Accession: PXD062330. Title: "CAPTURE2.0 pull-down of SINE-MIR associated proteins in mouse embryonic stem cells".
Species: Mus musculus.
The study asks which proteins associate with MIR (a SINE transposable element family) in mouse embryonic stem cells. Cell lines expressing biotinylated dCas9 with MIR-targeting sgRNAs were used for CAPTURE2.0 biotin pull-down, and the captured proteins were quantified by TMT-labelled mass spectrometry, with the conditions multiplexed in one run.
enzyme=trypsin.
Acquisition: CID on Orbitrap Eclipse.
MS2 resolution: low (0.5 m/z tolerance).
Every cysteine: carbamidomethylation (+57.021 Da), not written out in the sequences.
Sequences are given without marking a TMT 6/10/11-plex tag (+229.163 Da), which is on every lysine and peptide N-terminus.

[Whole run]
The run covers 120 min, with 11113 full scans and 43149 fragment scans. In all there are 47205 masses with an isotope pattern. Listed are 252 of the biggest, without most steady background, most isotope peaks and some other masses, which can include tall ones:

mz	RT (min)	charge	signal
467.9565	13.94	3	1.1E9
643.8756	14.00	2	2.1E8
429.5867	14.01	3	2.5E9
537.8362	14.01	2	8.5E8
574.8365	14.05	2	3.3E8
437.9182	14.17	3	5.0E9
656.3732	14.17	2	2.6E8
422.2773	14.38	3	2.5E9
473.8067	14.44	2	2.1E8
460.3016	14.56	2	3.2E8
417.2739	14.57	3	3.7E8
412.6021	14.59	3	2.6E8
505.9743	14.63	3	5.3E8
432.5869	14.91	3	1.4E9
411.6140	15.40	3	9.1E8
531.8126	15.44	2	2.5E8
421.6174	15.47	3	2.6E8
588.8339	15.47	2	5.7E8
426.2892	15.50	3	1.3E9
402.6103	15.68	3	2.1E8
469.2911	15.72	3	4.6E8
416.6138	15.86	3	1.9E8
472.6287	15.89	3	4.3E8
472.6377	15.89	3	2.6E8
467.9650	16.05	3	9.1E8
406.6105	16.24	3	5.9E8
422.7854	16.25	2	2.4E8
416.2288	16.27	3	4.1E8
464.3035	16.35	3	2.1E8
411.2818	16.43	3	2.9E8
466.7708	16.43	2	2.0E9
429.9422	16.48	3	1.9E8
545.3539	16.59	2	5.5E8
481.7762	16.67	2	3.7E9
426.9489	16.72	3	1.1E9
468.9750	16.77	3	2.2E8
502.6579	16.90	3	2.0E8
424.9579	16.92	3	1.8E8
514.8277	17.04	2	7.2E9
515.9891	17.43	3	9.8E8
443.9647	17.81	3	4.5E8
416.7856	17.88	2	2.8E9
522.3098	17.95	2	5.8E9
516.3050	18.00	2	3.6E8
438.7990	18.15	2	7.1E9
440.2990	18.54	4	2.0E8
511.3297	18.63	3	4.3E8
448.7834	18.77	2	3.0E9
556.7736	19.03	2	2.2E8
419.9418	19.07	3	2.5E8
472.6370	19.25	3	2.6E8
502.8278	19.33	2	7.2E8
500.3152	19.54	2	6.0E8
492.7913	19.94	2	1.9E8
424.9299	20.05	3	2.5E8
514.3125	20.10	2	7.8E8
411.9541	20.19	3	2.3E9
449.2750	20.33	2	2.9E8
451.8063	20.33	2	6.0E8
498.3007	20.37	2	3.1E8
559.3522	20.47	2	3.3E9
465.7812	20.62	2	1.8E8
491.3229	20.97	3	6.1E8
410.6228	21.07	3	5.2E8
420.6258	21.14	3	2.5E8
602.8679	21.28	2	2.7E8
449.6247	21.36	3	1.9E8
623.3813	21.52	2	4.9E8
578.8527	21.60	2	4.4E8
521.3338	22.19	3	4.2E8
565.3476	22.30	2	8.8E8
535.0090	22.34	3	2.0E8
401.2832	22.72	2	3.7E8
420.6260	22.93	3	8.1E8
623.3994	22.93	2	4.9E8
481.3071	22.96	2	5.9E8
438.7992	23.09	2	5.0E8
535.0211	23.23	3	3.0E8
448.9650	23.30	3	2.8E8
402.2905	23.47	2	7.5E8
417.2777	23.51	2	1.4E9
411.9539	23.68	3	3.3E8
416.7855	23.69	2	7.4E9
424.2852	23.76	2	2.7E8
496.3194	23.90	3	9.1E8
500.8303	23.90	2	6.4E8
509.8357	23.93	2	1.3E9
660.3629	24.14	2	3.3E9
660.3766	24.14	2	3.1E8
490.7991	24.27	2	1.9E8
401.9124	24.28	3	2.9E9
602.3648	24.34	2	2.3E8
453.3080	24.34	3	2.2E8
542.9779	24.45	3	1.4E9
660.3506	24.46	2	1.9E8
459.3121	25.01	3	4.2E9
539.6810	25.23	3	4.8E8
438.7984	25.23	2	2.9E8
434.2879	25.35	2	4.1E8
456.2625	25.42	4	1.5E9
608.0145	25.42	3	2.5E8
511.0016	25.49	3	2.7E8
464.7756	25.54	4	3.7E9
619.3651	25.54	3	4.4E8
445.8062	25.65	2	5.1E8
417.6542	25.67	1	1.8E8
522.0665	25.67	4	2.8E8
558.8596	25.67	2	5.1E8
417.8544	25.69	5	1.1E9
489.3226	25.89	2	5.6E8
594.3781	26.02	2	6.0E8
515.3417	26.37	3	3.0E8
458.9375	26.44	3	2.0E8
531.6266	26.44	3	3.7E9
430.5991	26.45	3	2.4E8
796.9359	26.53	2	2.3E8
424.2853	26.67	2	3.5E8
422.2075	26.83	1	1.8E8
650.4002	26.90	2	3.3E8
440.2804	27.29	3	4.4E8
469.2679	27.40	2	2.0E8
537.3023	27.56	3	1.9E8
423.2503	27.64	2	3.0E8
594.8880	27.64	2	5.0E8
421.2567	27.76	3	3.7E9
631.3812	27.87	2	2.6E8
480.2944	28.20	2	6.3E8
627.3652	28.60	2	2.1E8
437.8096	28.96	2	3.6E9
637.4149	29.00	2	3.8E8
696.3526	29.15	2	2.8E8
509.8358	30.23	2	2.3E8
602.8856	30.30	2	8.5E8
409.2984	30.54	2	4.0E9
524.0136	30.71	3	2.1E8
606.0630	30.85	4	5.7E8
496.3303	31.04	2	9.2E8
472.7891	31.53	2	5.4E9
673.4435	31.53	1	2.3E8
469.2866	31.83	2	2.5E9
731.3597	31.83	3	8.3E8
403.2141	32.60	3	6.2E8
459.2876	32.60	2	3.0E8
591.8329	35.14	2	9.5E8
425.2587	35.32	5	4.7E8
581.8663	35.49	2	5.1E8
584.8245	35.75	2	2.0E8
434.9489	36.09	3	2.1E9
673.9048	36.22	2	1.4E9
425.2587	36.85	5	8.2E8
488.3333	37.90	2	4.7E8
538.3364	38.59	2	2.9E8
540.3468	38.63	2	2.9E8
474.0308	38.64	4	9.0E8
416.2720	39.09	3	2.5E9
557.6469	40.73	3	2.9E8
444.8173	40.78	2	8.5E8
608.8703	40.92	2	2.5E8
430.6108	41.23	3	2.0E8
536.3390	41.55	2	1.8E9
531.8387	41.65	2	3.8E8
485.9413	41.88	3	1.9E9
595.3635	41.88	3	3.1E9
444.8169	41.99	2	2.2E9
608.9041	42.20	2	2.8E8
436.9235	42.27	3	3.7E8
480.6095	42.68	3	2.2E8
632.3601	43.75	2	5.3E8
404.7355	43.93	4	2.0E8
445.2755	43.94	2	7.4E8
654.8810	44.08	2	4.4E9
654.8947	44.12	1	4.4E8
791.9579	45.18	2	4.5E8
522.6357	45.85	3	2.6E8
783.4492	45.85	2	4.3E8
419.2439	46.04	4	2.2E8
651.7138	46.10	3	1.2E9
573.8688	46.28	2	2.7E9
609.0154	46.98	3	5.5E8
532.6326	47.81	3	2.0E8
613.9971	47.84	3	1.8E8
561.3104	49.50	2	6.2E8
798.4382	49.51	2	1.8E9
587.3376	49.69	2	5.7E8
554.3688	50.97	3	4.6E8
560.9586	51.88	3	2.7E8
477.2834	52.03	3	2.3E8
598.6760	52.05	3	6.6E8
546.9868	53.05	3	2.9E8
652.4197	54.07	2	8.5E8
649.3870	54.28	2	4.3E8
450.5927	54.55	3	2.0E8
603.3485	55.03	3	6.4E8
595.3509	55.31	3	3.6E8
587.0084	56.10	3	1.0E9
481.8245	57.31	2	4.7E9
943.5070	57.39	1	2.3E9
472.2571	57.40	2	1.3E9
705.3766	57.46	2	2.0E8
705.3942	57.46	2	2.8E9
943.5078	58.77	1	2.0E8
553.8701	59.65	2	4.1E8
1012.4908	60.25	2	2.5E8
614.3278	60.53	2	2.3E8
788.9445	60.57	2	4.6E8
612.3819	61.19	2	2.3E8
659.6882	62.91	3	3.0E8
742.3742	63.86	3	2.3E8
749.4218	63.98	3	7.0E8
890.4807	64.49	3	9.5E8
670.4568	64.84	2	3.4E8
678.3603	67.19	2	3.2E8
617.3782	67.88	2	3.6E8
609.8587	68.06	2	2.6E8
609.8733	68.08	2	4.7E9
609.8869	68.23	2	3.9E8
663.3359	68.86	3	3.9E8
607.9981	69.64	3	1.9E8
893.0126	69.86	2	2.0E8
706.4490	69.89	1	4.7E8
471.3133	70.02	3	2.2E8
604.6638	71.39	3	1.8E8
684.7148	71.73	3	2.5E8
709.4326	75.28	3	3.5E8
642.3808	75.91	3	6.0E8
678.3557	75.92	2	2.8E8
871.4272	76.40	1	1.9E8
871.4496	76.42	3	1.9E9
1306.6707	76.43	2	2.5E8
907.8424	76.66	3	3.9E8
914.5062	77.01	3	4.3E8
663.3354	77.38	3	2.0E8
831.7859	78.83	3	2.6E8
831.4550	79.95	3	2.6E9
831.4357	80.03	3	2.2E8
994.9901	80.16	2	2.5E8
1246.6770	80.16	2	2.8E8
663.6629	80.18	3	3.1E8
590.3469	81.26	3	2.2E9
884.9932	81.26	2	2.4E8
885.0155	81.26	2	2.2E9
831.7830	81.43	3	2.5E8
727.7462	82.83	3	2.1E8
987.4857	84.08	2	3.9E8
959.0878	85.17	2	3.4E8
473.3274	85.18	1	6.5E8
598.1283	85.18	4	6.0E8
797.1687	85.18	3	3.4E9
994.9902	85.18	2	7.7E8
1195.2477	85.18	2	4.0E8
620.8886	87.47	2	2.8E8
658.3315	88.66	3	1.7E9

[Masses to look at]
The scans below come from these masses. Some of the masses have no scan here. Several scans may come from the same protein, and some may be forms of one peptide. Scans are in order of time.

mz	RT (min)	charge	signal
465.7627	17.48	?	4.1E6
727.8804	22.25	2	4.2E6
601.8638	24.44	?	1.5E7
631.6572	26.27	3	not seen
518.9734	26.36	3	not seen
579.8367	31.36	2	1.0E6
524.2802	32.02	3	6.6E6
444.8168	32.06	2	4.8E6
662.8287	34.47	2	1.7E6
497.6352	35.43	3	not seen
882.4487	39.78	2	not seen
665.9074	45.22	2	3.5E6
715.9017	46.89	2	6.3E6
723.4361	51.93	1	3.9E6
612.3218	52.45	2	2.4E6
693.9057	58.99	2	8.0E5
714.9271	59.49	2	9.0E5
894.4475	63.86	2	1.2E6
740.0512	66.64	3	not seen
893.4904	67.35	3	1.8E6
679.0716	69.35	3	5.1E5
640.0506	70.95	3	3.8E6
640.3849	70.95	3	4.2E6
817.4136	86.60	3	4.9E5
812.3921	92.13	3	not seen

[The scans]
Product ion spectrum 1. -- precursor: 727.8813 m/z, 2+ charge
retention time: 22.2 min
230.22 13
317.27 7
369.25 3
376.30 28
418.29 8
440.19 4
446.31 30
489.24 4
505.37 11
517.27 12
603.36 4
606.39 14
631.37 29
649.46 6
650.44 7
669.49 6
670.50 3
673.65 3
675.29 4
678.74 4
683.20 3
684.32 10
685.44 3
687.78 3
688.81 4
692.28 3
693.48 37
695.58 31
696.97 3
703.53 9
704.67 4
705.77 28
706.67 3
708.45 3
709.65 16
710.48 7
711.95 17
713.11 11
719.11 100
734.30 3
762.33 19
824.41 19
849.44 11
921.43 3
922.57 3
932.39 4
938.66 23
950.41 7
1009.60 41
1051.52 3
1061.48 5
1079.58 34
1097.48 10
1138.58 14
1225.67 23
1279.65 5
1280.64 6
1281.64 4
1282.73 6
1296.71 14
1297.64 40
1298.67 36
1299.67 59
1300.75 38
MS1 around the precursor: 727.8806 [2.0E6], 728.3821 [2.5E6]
Candidate: SEANMSTEK
Estimated probability: 99%
Protein: SAFB-like transcription modulator (Sltm, Q8CH25)
Annotated peaks: 719.11 [p-H2O²⁺], 1009.60 [y7], 693.48 [y4], 1079.58 [b8], 446.31 [b2], 631.37 [b4], 376.30 [y1], 938.66 [y6], 762.33 [b5], 824.41 [y5], 1138.58 [y8], 606.39 [y3], 517.27 [b3], 505.37 [y2], 849.44 [b6], 418.29 [a2], 317.27 [b1], 950.41 [b7], 1061.48 [b8-H2O], 489.24 [a3], 603.36 [a4], 932.39 [b7-H2O], 922.57 [a7], 921.43 [y6-NH3], 1051.52 [a8]

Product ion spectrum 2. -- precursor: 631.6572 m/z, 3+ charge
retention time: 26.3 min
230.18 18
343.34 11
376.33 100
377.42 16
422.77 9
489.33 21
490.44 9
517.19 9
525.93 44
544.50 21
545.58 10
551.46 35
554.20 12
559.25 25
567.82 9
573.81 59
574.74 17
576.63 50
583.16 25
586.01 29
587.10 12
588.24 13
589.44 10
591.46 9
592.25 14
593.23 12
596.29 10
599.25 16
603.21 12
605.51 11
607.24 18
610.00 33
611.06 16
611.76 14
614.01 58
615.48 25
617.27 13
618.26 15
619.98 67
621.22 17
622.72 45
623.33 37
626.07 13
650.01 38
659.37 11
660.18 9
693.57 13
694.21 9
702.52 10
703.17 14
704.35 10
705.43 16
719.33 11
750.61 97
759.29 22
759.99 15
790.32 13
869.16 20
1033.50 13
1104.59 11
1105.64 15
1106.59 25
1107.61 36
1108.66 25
Candidate: NDDGPSGQTSESLK
Estimated probability: 90%
Protein: SAFB-like transcription modulator (Sltm, Q8CH25)
Annotated peaks: 376.33 [y1], 750.61 [b13-H2O²⁺], 576.63 [y3], 551.46 [b9²⁺], 586.01 [b10-H2O²⁺], 759.29 [b13²⁺], 489.33 [y2], 377.42 [y1 M+1], 705.43 [y4], 703.17 [b12²⁺], 659.37 [b11²⁺]

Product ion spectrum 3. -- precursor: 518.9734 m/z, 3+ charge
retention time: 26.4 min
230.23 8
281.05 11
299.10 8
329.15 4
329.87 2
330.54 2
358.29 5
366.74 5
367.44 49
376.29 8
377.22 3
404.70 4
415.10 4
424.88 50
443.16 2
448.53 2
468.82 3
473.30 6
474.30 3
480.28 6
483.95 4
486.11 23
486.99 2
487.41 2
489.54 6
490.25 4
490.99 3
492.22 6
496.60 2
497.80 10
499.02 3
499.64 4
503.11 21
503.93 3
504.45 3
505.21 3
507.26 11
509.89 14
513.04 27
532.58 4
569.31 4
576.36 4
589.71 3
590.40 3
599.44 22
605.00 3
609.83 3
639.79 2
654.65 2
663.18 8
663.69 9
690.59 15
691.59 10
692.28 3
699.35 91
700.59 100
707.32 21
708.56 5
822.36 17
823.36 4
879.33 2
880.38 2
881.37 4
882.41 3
Candidate: QFSDDKK
Estimated probability: 95%
Protein: Histone-lysine N-methyltransferase SUV39H2 (Suv39h2, Q9EQQ0)
Annotated peaks: 424.88 [y3²⁺], 367.44 [y2²⁺], 513.04 [p-H2O³⁺], 599.44 [y6²⁺], 707.32 [b4], 822.36 [b5], 376.29 [y1], 823.36 [b5 M+1], 505.21 [b2], 377.22 [y1 M+1]

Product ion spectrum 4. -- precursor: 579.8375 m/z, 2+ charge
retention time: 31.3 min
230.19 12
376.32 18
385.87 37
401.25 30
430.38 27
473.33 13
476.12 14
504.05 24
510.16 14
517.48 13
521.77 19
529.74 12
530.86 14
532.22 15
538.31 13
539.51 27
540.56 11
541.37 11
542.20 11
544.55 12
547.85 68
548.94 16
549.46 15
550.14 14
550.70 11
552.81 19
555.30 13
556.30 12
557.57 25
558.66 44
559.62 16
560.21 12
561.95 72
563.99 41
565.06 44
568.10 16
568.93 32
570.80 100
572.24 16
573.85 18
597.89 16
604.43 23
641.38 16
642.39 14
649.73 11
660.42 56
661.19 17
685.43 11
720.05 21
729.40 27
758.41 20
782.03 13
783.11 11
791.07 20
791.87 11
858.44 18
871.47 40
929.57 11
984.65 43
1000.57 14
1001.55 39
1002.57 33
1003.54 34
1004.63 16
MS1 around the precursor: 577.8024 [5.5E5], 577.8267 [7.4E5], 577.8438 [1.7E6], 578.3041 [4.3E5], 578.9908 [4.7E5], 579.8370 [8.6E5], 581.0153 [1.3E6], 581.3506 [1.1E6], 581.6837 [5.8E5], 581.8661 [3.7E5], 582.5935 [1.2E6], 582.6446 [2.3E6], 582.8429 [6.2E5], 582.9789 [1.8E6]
Candidate: AESSPGLLR
Estimated probability: 99%
Protein: Retinoic acid-induced protein 1 (Rai1, Q61818)
Annotated peaks: 570.80 [p-H2O²⁺], 984.65 [b8], 871.47 [b7], 401.25 [y3], 729.40 [y7], 430.38 [b2], 604.43 [b4], 758.41 [b6], 858.44 [y8], 555.30 [y5], 538.31 [y5-NH3], 517.48 [b3]

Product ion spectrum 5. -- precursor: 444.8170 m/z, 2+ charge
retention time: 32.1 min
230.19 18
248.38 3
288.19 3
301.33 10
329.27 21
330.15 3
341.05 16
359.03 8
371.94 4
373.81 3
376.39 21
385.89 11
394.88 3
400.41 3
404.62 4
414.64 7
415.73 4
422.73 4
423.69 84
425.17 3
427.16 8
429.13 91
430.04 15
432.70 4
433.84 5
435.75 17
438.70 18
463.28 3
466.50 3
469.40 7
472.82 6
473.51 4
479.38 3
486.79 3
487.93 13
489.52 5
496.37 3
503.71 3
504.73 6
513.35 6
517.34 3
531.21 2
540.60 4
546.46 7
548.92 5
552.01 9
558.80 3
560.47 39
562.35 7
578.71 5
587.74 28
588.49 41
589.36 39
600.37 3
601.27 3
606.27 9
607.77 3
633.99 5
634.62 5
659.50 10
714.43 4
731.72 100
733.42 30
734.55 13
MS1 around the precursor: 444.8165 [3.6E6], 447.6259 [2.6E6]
Candidate: unknown

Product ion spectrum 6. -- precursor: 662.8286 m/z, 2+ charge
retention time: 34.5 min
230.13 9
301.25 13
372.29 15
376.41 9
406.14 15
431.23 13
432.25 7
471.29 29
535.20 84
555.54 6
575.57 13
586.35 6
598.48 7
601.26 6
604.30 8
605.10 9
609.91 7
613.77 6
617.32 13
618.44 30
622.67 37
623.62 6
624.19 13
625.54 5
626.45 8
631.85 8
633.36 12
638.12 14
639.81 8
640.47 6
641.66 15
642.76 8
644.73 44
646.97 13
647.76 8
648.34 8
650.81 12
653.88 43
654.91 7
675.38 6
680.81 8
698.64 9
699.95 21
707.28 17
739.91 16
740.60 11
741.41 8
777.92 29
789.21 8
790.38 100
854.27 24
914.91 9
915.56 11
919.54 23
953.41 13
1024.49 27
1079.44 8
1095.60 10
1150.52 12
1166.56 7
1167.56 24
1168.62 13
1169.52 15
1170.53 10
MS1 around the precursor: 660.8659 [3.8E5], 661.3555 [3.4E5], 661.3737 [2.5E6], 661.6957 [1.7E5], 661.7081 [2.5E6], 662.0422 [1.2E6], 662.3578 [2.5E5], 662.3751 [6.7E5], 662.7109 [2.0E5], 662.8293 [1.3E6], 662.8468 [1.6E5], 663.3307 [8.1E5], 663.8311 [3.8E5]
Candidate: AAVFGDECAR
Estimated probability: 99%
Protein: Histone-lysine N-methyltransferase SUV39H2 (Suv39h2, Q9EQQ0)
Annotated peaks: 790.38 [b6], 535.20 [y4], 653.88 [p-H2O²⁺], 618.44 [b4], 471.29 [b3], 1024.49 [y9], 854.27 [y7], 919.54 [b7], 707.28 [y6], 406.14 [y3], 372.29 [b2], 301.25 [b1], 953.41 [y8], 1150.52 [b9], 1079.44 [b8], 675.38 [b5]

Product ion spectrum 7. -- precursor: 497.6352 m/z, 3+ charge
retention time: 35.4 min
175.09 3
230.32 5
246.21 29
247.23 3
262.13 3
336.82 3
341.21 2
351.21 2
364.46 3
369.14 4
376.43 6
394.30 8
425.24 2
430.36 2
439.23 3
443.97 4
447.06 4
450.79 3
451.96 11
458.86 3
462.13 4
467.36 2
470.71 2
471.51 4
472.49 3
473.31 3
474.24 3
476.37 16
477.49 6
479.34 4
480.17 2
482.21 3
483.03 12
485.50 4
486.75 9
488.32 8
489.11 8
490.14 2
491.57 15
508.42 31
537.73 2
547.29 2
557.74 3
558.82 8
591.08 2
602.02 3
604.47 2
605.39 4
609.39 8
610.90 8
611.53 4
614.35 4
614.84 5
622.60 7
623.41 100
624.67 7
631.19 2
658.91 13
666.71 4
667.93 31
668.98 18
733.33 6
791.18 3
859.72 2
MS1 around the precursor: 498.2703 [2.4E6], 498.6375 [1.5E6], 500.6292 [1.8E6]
Candidate: KLSLDTEAR
Estimated probability: 99%
Protein: SAFB-like transcription modulator (Sltm, Q8CH25)
Annotated peaks: 623.41 [b7²⁺], 508.42 [b5²⁺], 246.21 [y2], 476.37 [y4], 491.57 [p-H2O³⁺], 658.91 [b8²⁺], 477.49 [y4 M+1], 175.09 [y1]

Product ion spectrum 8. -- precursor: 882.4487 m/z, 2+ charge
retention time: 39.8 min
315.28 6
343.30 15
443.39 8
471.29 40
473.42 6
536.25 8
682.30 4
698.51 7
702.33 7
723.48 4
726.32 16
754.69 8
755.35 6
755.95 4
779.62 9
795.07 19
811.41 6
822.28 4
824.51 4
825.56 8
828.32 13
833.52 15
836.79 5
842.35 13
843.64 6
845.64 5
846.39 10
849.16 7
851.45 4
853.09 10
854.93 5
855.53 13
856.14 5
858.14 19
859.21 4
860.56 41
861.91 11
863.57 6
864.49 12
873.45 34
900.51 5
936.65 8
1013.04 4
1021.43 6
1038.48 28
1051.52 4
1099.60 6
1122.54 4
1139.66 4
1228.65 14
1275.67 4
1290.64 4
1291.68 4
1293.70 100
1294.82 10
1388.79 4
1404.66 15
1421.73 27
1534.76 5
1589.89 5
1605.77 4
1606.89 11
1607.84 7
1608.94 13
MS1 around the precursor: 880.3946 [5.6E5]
Candidate: IQPGTPIYECNSR
Estimated probability: 99%
Protein: Histone-lysine N-methyltransferase SUV39H2 (Suv39h2, Q9EQQ0)
Annotated peaks: 1293.70 [y11], 471.29 [b2], 873.45 [p-H2O²⁺], 1038.48 [y8], 1421.73 [y12], 726.32 [b5], 343.30 [b1], 1404.66 [y12-NH3], 1228.65 [b9], 828.32 [y6], 1294.82 [y11 M+1], 443.39 [a2], 936.65 [b7], 536.25 [y4], 698.51 [a5], 702.33 [y12-H2O²⁺], 315.28 [a1], 1099.60 [b8], 1021.43 [y8-NH3], 1589.89 [b12], 1388.79 [b10], 1122.54 [y9-NH3], 1275.67 [y11-H2O], 1139.66 [y9]

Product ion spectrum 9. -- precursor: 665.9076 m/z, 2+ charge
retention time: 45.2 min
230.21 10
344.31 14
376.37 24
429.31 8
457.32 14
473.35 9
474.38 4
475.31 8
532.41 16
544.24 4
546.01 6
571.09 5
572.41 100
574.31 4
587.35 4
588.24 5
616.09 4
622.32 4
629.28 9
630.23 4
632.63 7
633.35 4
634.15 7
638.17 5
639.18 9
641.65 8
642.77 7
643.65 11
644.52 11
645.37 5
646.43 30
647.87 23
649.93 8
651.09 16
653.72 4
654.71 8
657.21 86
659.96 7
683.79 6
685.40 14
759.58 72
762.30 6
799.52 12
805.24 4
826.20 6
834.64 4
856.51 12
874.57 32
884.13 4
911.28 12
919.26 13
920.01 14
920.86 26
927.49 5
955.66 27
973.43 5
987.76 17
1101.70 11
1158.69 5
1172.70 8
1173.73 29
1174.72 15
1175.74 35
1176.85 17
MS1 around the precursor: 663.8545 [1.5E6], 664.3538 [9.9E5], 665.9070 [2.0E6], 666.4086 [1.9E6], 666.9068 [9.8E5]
Candidate: NLDINGVK
Estimated probability: 99%
Protein: SAFB-like transcription modulator (Sltm, Q8CH25)
Annotated peaks: 572.41 [b3], 657.21 [p-H2O²⁺], 759.58 [y5], 874.57 [y6], 646.43 [y4], 955.66 [b7], 376.37 [y1], 987.76 [y7], 532.41 [y3], 457.32 [b2], 685.40 [b4], 344.31 [b1], 799.52 [b5], 856.51 [b6], 475.31 [y2], 429.31 [a2], 544.24 [a3]

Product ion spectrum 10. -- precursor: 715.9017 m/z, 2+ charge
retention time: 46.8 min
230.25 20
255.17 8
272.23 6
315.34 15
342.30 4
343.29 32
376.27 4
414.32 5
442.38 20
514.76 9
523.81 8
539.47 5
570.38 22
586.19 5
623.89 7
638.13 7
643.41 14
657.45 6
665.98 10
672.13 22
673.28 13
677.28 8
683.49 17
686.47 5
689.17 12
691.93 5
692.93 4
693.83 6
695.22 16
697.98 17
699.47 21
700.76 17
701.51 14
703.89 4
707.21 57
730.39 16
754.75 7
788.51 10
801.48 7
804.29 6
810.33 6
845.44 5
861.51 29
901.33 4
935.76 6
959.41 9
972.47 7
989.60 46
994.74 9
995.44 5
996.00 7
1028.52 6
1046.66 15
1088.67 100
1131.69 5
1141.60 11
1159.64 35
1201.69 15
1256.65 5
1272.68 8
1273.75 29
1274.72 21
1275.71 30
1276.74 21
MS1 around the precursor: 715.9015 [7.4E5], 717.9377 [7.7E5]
Candidate: IVQMSGNSLPR
Estimated probability: 99%
Protein: SAFB-like transcription modulator (Sltm, Q8CH25)
Annotated peaks: 1088.67 [y10], 707.21 [p-H2O²⁺], 989.60 [y9], 1159.64 [b9], 343.29 [b1], 861.51 [y8], 570.38 [b3], 442.38 [b2], 683.49 [b4-H2O], 730.39 [y7], 315.34 [a1], 1046.66 [b8], 643.41 [y6], 701.51 [b4], 1141.60 [b9-H2O], 788.51 [b5], 255.17 [y2-NH3], 972.47 [y9-NH3], 272.23 [y2], 1028.52 [b8-H2O], 1131.69 [a9], 845.44 [b6], 1256.65 [b10], 414.32 [a2]

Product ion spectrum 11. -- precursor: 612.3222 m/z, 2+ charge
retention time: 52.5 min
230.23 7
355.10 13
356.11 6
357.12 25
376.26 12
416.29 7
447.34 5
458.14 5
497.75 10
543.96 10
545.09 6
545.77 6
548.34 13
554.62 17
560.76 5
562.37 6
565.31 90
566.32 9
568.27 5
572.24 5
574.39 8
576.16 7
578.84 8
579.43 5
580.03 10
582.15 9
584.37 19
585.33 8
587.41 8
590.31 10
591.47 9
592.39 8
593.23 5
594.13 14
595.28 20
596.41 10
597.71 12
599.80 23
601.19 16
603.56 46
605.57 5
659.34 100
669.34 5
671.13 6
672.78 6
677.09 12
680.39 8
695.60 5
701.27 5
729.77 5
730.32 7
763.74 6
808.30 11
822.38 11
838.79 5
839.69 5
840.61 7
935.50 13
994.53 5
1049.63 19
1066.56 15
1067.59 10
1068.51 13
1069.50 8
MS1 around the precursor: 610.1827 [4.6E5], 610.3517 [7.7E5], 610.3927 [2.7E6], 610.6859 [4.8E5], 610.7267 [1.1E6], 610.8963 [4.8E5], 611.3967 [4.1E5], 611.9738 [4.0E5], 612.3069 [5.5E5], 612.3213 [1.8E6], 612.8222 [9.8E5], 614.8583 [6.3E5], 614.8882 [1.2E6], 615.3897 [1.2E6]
Candidate: WQDYLNR
Estimated probability: 99%
Protein: Histone-lysine N-methyltransferase SUV39H2 (Suv39h2, Q9EQQ0)
Annotated peaks: 659.34 [b3], 565.31 [y4], 603.56 [p-H2O²⁺], 1049.63 [b6], 935.50 [b5], 822.38 [b4], 808.30 [y6], 566.32 [y4 M+1], 680.39 [y5], 416.29 [b1]

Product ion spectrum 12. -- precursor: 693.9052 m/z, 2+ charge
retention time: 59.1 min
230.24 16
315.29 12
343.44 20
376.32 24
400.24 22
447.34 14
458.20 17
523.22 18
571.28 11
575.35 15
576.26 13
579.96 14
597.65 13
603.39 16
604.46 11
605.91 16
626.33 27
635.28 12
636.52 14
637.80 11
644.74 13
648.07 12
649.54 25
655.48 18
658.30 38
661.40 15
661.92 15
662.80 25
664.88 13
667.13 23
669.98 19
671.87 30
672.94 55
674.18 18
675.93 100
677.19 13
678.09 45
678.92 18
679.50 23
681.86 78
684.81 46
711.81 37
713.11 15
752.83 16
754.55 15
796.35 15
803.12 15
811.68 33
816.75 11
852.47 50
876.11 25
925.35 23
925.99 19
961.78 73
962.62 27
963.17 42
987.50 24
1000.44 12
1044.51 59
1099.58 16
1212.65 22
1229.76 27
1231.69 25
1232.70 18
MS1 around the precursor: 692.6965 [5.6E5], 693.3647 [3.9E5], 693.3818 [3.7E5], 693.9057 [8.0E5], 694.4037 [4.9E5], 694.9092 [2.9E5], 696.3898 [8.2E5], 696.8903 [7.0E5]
Candidate: LGPGGGAGFGVLR
Estimated probability: 90%
Protein: PHD finger protein 23 (Phf23, Q8BSN5)
Annotated peaks: 1044.51 [y12], 684.81 [p-H2O²⁺], 987.50 [y11], 1212.65 [b12], 400.24 [b2], 343.44 [b1], 1099.58 [b11], 796.35 [b8], 315.29 [a1], 1000.44 [b10]

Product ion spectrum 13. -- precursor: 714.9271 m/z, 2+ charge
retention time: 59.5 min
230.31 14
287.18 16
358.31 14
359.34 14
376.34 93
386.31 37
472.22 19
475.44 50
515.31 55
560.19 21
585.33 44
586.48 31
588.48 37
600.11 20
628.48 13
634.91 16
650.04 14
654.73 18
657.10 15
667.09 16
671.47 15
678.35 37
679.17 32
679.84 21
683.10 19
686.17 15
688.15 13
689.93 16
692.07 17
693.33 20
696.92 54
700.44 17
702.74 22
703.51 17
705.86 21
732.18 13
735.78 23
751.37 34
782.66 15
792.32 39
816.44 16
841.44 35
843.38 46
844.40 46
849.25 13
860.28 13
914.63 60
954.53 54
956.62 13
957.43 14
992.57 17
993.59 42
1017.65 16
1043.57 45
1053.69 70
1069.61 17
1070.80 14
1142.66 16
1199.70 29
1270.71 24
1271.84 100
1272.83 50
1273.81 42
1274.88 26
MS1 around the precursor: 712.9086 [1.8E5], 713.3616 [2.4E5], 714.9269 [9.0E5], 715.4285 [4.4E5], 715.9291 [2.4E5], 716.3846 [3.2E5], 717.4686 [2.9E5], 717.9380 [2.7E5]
Candidate: GVEYYLVK
Estimated probability: 99%
Protein: Histone-lysine N-methyltransferase SUV39H2 (Suv39h2, Q9EQQ0)
Annotated peaks: 376.34 [y1], 1053.69 [b7], 914.63 [y5], 515.31 [b3], 954.53 [b6], 475.44 [y2], 1043.57 [y6], 678.35 [b4], 588.48 [y3], 386.31 [b2], 841.44 [b5], 751.37 [y4], 705.86 [p-H2O²⁺], 1142.66 [y7], 287.18 [b1], 359.34 [y1-NH3], 358.31 [a2 or y1-H2O]

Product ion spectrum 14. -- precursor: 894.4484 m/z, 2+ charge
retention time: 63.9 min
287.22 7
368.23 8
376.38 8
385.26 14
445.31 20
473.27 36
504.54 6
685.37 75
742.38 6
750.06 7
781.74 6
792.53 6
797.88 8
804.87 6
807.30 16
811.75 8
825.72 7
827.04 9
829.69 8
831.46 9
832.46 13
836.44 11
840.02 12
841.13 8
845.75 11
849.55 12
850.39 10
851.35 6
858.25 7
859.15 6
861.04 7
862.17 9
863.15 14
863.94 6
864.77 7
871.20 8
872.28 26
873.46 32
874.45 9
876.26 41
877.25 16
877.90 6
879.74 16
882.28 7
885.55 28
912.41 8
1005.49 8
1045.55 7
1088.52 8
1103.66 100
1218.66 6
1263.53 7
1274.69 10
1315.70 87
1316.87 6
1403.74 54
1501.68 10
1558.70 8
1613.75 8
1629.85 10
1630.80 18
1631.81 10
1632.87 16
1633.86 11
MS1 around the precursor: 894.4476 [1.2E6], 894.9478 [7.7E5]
Candidate: GWPDSTNTWEPLR
Estimated probability: 99%
Protein: Histone-lysine N-methyltransferase SUV39H2 (Suv39h2, Q9EQQ0)
Annotated peaks: 1103.66 [y9], 1315.70 [y11], 685.37 [b4], 1403.74 [b10], 473.27 [b2], 873.46 [b6], 885.55 [p-H2O²⁺], 445.31 [a2], 385.26 [y3], 1274.69 [b9], 1501.68 [y12], 874.45 [b6 M+1], 1613.75 [b12], 1088.52 [b8], 368.23 [y3-NH3], 287.22 [b1], 1316.87 [y11 M+1], 1218.66 [y10], 742.38 [y12-H2O²⁺]

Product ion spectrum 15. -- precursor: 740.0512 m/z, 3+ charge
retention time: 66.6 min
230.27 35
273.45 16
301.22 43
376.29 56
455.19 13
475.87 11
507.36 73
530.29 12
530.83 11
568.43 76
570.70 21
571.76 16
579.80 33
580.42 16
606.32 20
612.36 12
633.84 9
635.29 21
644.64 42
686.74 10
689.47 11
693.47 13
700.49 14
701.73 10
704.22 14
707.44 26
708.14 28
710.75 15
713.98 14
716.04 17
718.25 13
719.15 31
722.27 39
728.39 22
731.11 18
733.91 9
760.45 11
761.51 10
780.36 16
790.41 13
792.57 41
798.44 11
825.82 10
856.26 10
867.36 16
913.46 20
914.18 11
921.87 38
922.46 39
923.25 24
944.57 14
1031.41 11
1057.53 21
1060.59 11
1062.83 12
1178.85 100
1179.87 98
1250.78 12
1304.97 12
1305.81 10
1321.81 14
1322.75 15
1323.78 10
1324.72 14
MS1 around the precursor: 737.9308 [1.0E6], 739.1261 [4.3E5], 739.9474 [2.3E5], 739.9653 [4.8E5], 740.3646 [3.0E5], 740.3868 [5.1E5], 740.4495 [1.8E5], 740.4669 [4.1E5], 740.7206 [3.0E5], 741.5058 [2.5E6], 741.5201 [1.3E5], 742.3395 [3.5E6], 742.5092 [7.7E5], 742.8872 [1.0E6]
Candidate: TINAGEELTFDYQMK
Estimated probability: 99%
Protein: Histone-lysine N-methyltransferase SUV39H2 (Suv39h2, Q9EQQ0)
Annotated peaks: 507.36 [y2], 376.29 [y1], 644.64 [b10-H2O²⁺], 792.57 [b12²⁺], 921.87 [b14²⁺], 579.80 [b9²⁺], 635.29 [y3], 1057.53 [b8], 913.46 [y5], 710.75 [b11²⁺], 944.57 [y14²⁺ or b7], 693.47 [y9-H2O²⁺], 612.36 [b4-NH3], 530.29 [a3], 1060.59 [y6], 798.44 [y4], 530.83 [y6²⁺]

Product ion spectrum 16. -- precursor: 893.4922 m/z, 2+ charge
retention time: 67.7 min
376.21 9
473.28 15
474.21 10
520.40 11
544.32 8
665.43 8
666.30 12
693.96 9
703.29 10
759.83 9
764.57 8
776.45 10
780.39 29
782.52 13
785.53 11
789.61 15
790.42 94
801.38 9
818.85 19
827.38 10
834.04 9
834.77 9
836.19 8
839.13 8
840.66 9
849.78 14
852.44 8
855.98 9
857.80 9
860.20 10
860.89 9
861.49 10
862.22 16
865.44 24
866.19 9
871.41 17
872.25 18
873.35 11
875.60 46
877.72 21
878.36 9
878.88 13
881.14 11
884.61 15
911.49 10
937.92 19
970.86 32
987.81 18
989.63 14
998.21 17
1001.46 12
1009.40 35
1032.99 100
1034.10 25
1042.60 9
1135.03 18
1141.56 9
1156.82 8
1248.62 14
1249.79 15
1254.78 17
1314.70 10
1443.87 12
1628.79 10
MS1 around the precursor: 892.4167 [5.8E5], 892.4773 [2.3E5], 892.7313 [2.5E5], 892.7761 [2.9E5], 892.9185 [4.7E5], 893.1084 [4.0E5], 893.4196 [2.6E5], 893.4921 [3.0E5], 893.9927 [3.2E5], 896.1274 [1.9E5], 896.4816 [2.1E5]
Candidate: LEGTLEEASLPLER
Estimated probability: 90%
Protein: Retinoic acid-induced protein 1 (Rai1, Q61818)
Annotated peaks: 872.25 [b6], 1254.78 [b10-H2O], 884.61 [p-H2O²⁺], 1001.46 [b7], 1443.87 [y13], 785.53 [y7], 873.35 [b6 M+1], 1314.70 [y12], 1141.56 [b9-H2O], 1156.82 [y10]

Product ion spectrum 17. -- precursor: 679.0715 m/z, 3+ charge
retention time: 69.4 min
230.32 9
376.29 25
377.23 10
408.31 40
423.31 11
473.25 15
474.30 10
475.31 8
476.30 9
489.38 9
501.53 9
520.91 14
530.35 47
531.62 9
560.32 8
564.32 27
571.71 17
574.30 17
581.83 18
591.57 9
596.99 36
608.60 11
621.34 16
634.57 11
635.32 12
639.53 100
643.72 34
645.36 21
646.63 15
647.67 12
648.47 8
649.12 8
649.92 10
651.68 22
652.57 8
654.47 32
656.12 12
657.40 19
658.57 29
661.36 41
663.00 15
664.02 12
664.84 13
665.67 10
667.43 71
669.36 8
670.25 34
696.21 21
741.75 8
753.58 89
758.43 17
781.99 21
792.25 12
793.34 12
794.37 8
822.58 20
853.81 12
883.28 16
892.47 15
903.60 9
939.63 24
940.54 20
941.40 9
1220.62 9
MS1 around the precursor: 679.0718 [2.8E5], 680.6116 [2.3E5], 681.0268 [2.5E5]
Candidate: LKDSLFDLDGPK
Estimated probability: 99%
Protein: PHD finger protein 23 (Phf23, Q8BSN5)
Annotated peaks: 639.53 [b7²⁺], 753.58 [b9²⁺], 530.35 [y3], 408.31 [b3²⁺], 376.29 [y1], 696.21 [b8²⁺], 645.36 [y4], 781.99 [b10²⁺], 581.83 [b6²⁺], 758.43 [y5], 473.25 [y2], 1220.62 [y9]

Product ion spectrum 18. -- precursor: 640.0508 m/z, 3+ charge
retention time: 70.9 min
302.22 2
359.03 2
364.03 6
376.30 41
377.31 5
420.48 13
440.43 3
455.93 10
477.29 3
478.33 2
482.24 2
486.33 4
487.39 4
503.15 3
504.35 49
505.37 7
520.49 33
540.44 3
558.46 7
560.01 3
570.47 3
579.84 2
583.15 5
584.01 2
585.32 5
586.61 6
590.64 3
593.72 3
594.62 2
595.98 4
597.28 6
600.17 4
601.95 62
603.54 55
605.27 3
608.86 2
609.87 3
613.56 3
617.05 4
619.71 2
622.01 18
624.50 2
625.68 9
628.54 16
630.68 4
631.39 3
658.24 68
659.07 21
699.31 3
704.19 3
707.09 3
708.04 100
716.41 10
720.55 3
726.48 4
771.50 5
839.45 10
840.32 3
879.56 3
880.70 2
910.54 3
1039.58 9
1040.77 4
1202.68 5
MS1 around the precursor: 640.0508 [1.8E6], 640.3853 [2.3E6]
Candidate: SLQPAIAEYIVQK
Estimated probability: 99%
Protein: Histone-lysine N-methyltransferase SUV39H2 (Suv39h2, Q9EQQ0)
Annotated peaks: 708.04 [b11²⁺], 658.24 [b10²⁺], 601.95 [b9²⁺], 603.54 [y3], 504.35 [y2], 376.30 [y1], 520.49 [b8²⁺], 420.48 [b6²⁺], 716.41 [y4], 455.93 [b7²⁺], 839.45 [b6], 1039.58 [b8], 505.37 [y2 M+1], 558.46 [b3], 1202.68 [b9], 377.31 [y1 M+1], 1040.77 [b8 M+1], 486.33 [y2-H2O], 726.48 [b5], 840.32 [b6 M+1], 910.54 [b7], 879.56 [y5]

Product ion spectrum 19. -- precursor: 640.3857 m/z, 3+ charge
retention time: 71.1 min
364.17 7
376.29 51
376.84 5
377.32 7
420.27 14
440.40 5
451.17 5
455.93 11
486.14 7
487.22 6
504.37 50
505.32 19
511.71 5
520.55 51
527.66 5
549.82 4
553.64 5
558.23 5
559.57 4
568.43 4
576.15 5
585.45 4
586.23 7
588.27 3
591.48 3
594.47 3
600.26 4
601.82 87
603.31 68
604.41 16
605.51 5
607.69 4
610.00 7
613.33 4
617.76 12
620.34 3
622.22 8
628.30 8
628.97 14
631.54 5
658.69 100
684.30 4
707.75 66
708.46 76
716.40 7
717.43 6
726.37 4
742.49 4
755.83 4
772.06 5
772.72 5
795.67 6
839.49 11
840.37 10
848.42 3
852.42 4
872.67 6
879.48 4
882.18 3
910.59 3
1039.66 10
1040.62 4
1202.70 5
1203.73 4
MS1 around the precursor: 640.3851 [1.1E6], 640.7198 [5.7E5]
Candidate: SLQPAIAEYIVQK as its M+1 isotope
Estimated probability: 99%
Protein: Histone-lysine N-methyltransferase SUV39H2 (Suv39h2, Q9EQQ0)
Annotated peaks: 658.69 [b10²⁺], 601.82 [b9²⁺], 603.31 [y3], 707.75 [b11²⁺], 520.55 [b8²⁺], 376.29 [y1], 504.37 [y2], 505.32 [y2 M+1], 604.41 [y3 M+1], 420.27 [b6²⁺], 839.49 [b6], 455.93 [b7²⁺], 1039.66 [b8], 716.40 [y4], 1202.70 [b9], 772.06 [b12²⁺], 558.23 [b3], 1040.62 [b8 M+1], 879.48 [y5], 1203.73 [b9 M+1], 726.37 [b5], 910.59 [b7]

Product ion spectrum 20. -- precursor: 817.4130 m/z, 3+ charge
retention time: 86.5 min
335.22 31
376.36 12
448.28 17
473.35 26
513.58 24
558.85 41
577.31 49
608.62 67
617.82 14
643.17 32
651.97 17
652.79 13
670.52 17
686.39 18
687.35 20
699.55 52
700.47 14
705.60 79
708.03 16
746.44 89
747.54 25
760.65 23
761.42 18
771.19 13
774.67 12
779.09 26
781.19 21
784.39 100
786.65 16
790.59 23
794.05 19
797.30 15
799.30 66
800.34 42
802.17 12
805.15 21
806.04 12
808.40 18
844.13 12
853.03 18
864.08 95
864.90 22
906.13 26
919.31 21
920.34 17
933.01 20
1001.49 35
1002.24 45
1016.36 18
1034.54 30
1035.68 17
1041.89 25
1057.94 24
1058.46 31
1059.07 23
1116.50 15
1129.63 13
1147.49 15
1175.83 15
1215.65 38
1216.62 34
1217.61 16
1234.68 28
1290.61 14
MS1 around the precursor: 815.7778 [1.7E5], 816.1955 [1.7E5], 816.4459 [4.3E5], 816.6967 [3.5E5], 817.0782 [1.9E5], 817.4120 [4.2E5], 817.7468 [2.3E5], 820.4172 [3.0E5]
Candidate: AWCVPCLVSLDTLQELCR as its M+1 isotope
Estimated probability: 99%
Protein: Histone-lysine N-methyltransferase SUV39H2 (Suv39h2, Q9EQQ0)
Annotated peaks: 864.08 [b13-H2O²⁺], 746.44 [b4], 699.55 [b10-H2O²⁺], 577.31 [y4], 558.85 [b7²⁺], 1215.65 [b8], 1001.49 [b15²⁺], 1216.62 [b8 M+1], 643.17 [b9-H2O²⁺], 335.22 [y2], 1058.46 [b16²⁺], 1034.54 [y8], 1234.68 [y10], 747.54 [b4 M+1], 687.35 [y5-H2O], 448.28 [y3], 1035.68 [y8 M+1], 651.97 [b9²⁺], 1116.50 [b7], 1147.49 [y9], 617.82 [y10²⁺]

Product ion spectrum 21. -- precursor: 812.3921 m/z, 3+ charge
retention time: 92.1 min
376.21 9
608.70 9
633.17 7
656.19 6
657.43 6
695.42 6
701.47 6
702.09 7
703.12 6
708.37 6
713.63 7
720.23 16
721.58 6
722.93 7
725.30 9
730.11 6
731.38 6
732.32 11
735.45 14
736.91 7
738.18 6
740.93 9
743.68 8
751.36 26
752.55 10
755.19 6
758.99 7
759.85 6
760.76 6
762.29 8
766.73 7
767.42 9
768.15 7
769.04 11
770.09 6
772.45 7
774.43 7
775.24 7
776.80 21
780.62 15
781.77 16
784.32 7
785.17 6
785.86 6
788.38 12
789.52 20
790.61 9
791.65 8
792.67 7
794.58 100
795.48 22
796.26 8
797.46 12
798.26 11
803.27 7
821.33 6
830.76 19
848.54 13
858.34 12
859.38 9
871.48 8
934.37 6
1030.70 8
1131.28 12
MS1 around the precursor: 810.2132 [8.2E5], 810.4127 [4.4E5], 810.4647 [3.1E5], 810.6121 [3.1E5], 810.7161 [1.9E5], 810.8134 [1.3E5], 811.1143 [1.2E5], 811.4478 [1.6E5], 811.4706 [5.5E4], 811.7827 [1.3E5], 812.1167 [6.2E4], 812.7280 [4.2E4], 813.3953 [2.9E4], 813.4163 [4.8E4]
Candidate: MSFVMEYVGEVITSEEAER
Estimated probability: 90%
Protein: Histone-lysine N-methyltransferase SUV39H2 (Suv39h2, Q9EQQ0)
Annotated peaks: 751.36 [b11²⁺], 720.23 [y6], 1131.28 [b18²⁺], 858.34 [b13²⁺], 871.48 [y15²⁺], 803.27 [y7-H2O], 633.17 [y5], 934.37 [y8], 821.33 [y7]

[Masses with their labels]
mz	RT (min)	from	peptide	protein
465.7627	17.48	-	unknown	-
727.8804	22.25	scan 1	SEANMSTEK	Sltm
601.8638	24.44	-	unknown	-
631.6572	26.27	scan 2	NDDGPSGQTSESLK	Sltm
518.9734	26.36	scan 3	QFSDDKK	Suv39h2
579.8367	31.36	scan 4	AESSPGLLR	Rai1
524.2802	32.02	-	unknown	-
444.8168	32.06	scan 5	unknown	-
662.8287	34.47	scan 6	AAVFGDECAR	Suv39h2
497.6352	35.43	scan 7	KLSLDTEAR	Sltm
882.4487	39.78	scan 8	IQPGTPIYECNSR	Suv39h2
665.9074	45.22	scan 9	NLDINGVK	Sltm
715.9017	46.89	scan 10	IVQMSGNSLPR	Sltm
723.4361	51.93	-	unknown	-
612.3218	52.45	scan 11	WQDYLNR	Suv39h2
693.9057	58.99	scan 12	LGPGGGAGFGVLR	Phf23
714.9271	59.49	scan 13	GVEYYLVK	Suv39h2
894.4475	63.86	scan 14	GWPDSTNTWEPLR	Suv39h2
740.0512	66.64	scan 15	TINAGEELTFDYQMK	Suv39h2
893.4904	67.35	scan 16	LEGTLEEASLPLER	Rai1
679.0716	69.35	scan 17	LKDSLFDLDGPK	Phf23
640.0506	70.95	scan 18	SLQPAIAEYIVQK	Suv39h2
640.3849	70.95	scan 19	SLQPAIAEYIVQK as its M+1 isotope	Suv39h2
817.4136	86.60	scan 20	AWCVPCLVSLDTLQELCR as its M+1 isotope	Suv39h2
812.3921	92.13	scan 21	MSFVMEYVGEVITSEEAER	Suv39h2

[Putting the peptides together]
- Scans 1, 2, 7, 9 and 10: 5 peptides of SAFB-like transcription modulator (Sltm, Q8CH25). These scans cover residues 38-45, 527-540, 745-753, 882-890 and 1004-1014 of its 1031 residues.
- Scans 3, 6, 8, 11, 13, 14, 15, 18, 19, 20 and 21: 10 peptides of Histone-lysine N-methyltransferase SUV39H2 (Suv39h2, Q9EQQ0). These scans cover residues 67-76, 82-99, 131-138, 141-153, 163-169, 185-197, 207-213, 287-299, 341-359 and 428-442 of its 477 residues.
- Scans 4 and 16: 2 peptides of Retinoic acid-induced protein 1 (Rai1, Q61818). These scans cover residues 1239-1247 and 1693-1706 of its 1889 residues.
- Scans 12 and 17: 2 peptides of PHD finger protein 23 (Phf23, Q8BSN5). These scans cover residues 133-144 and 187-199 of its 401 residues.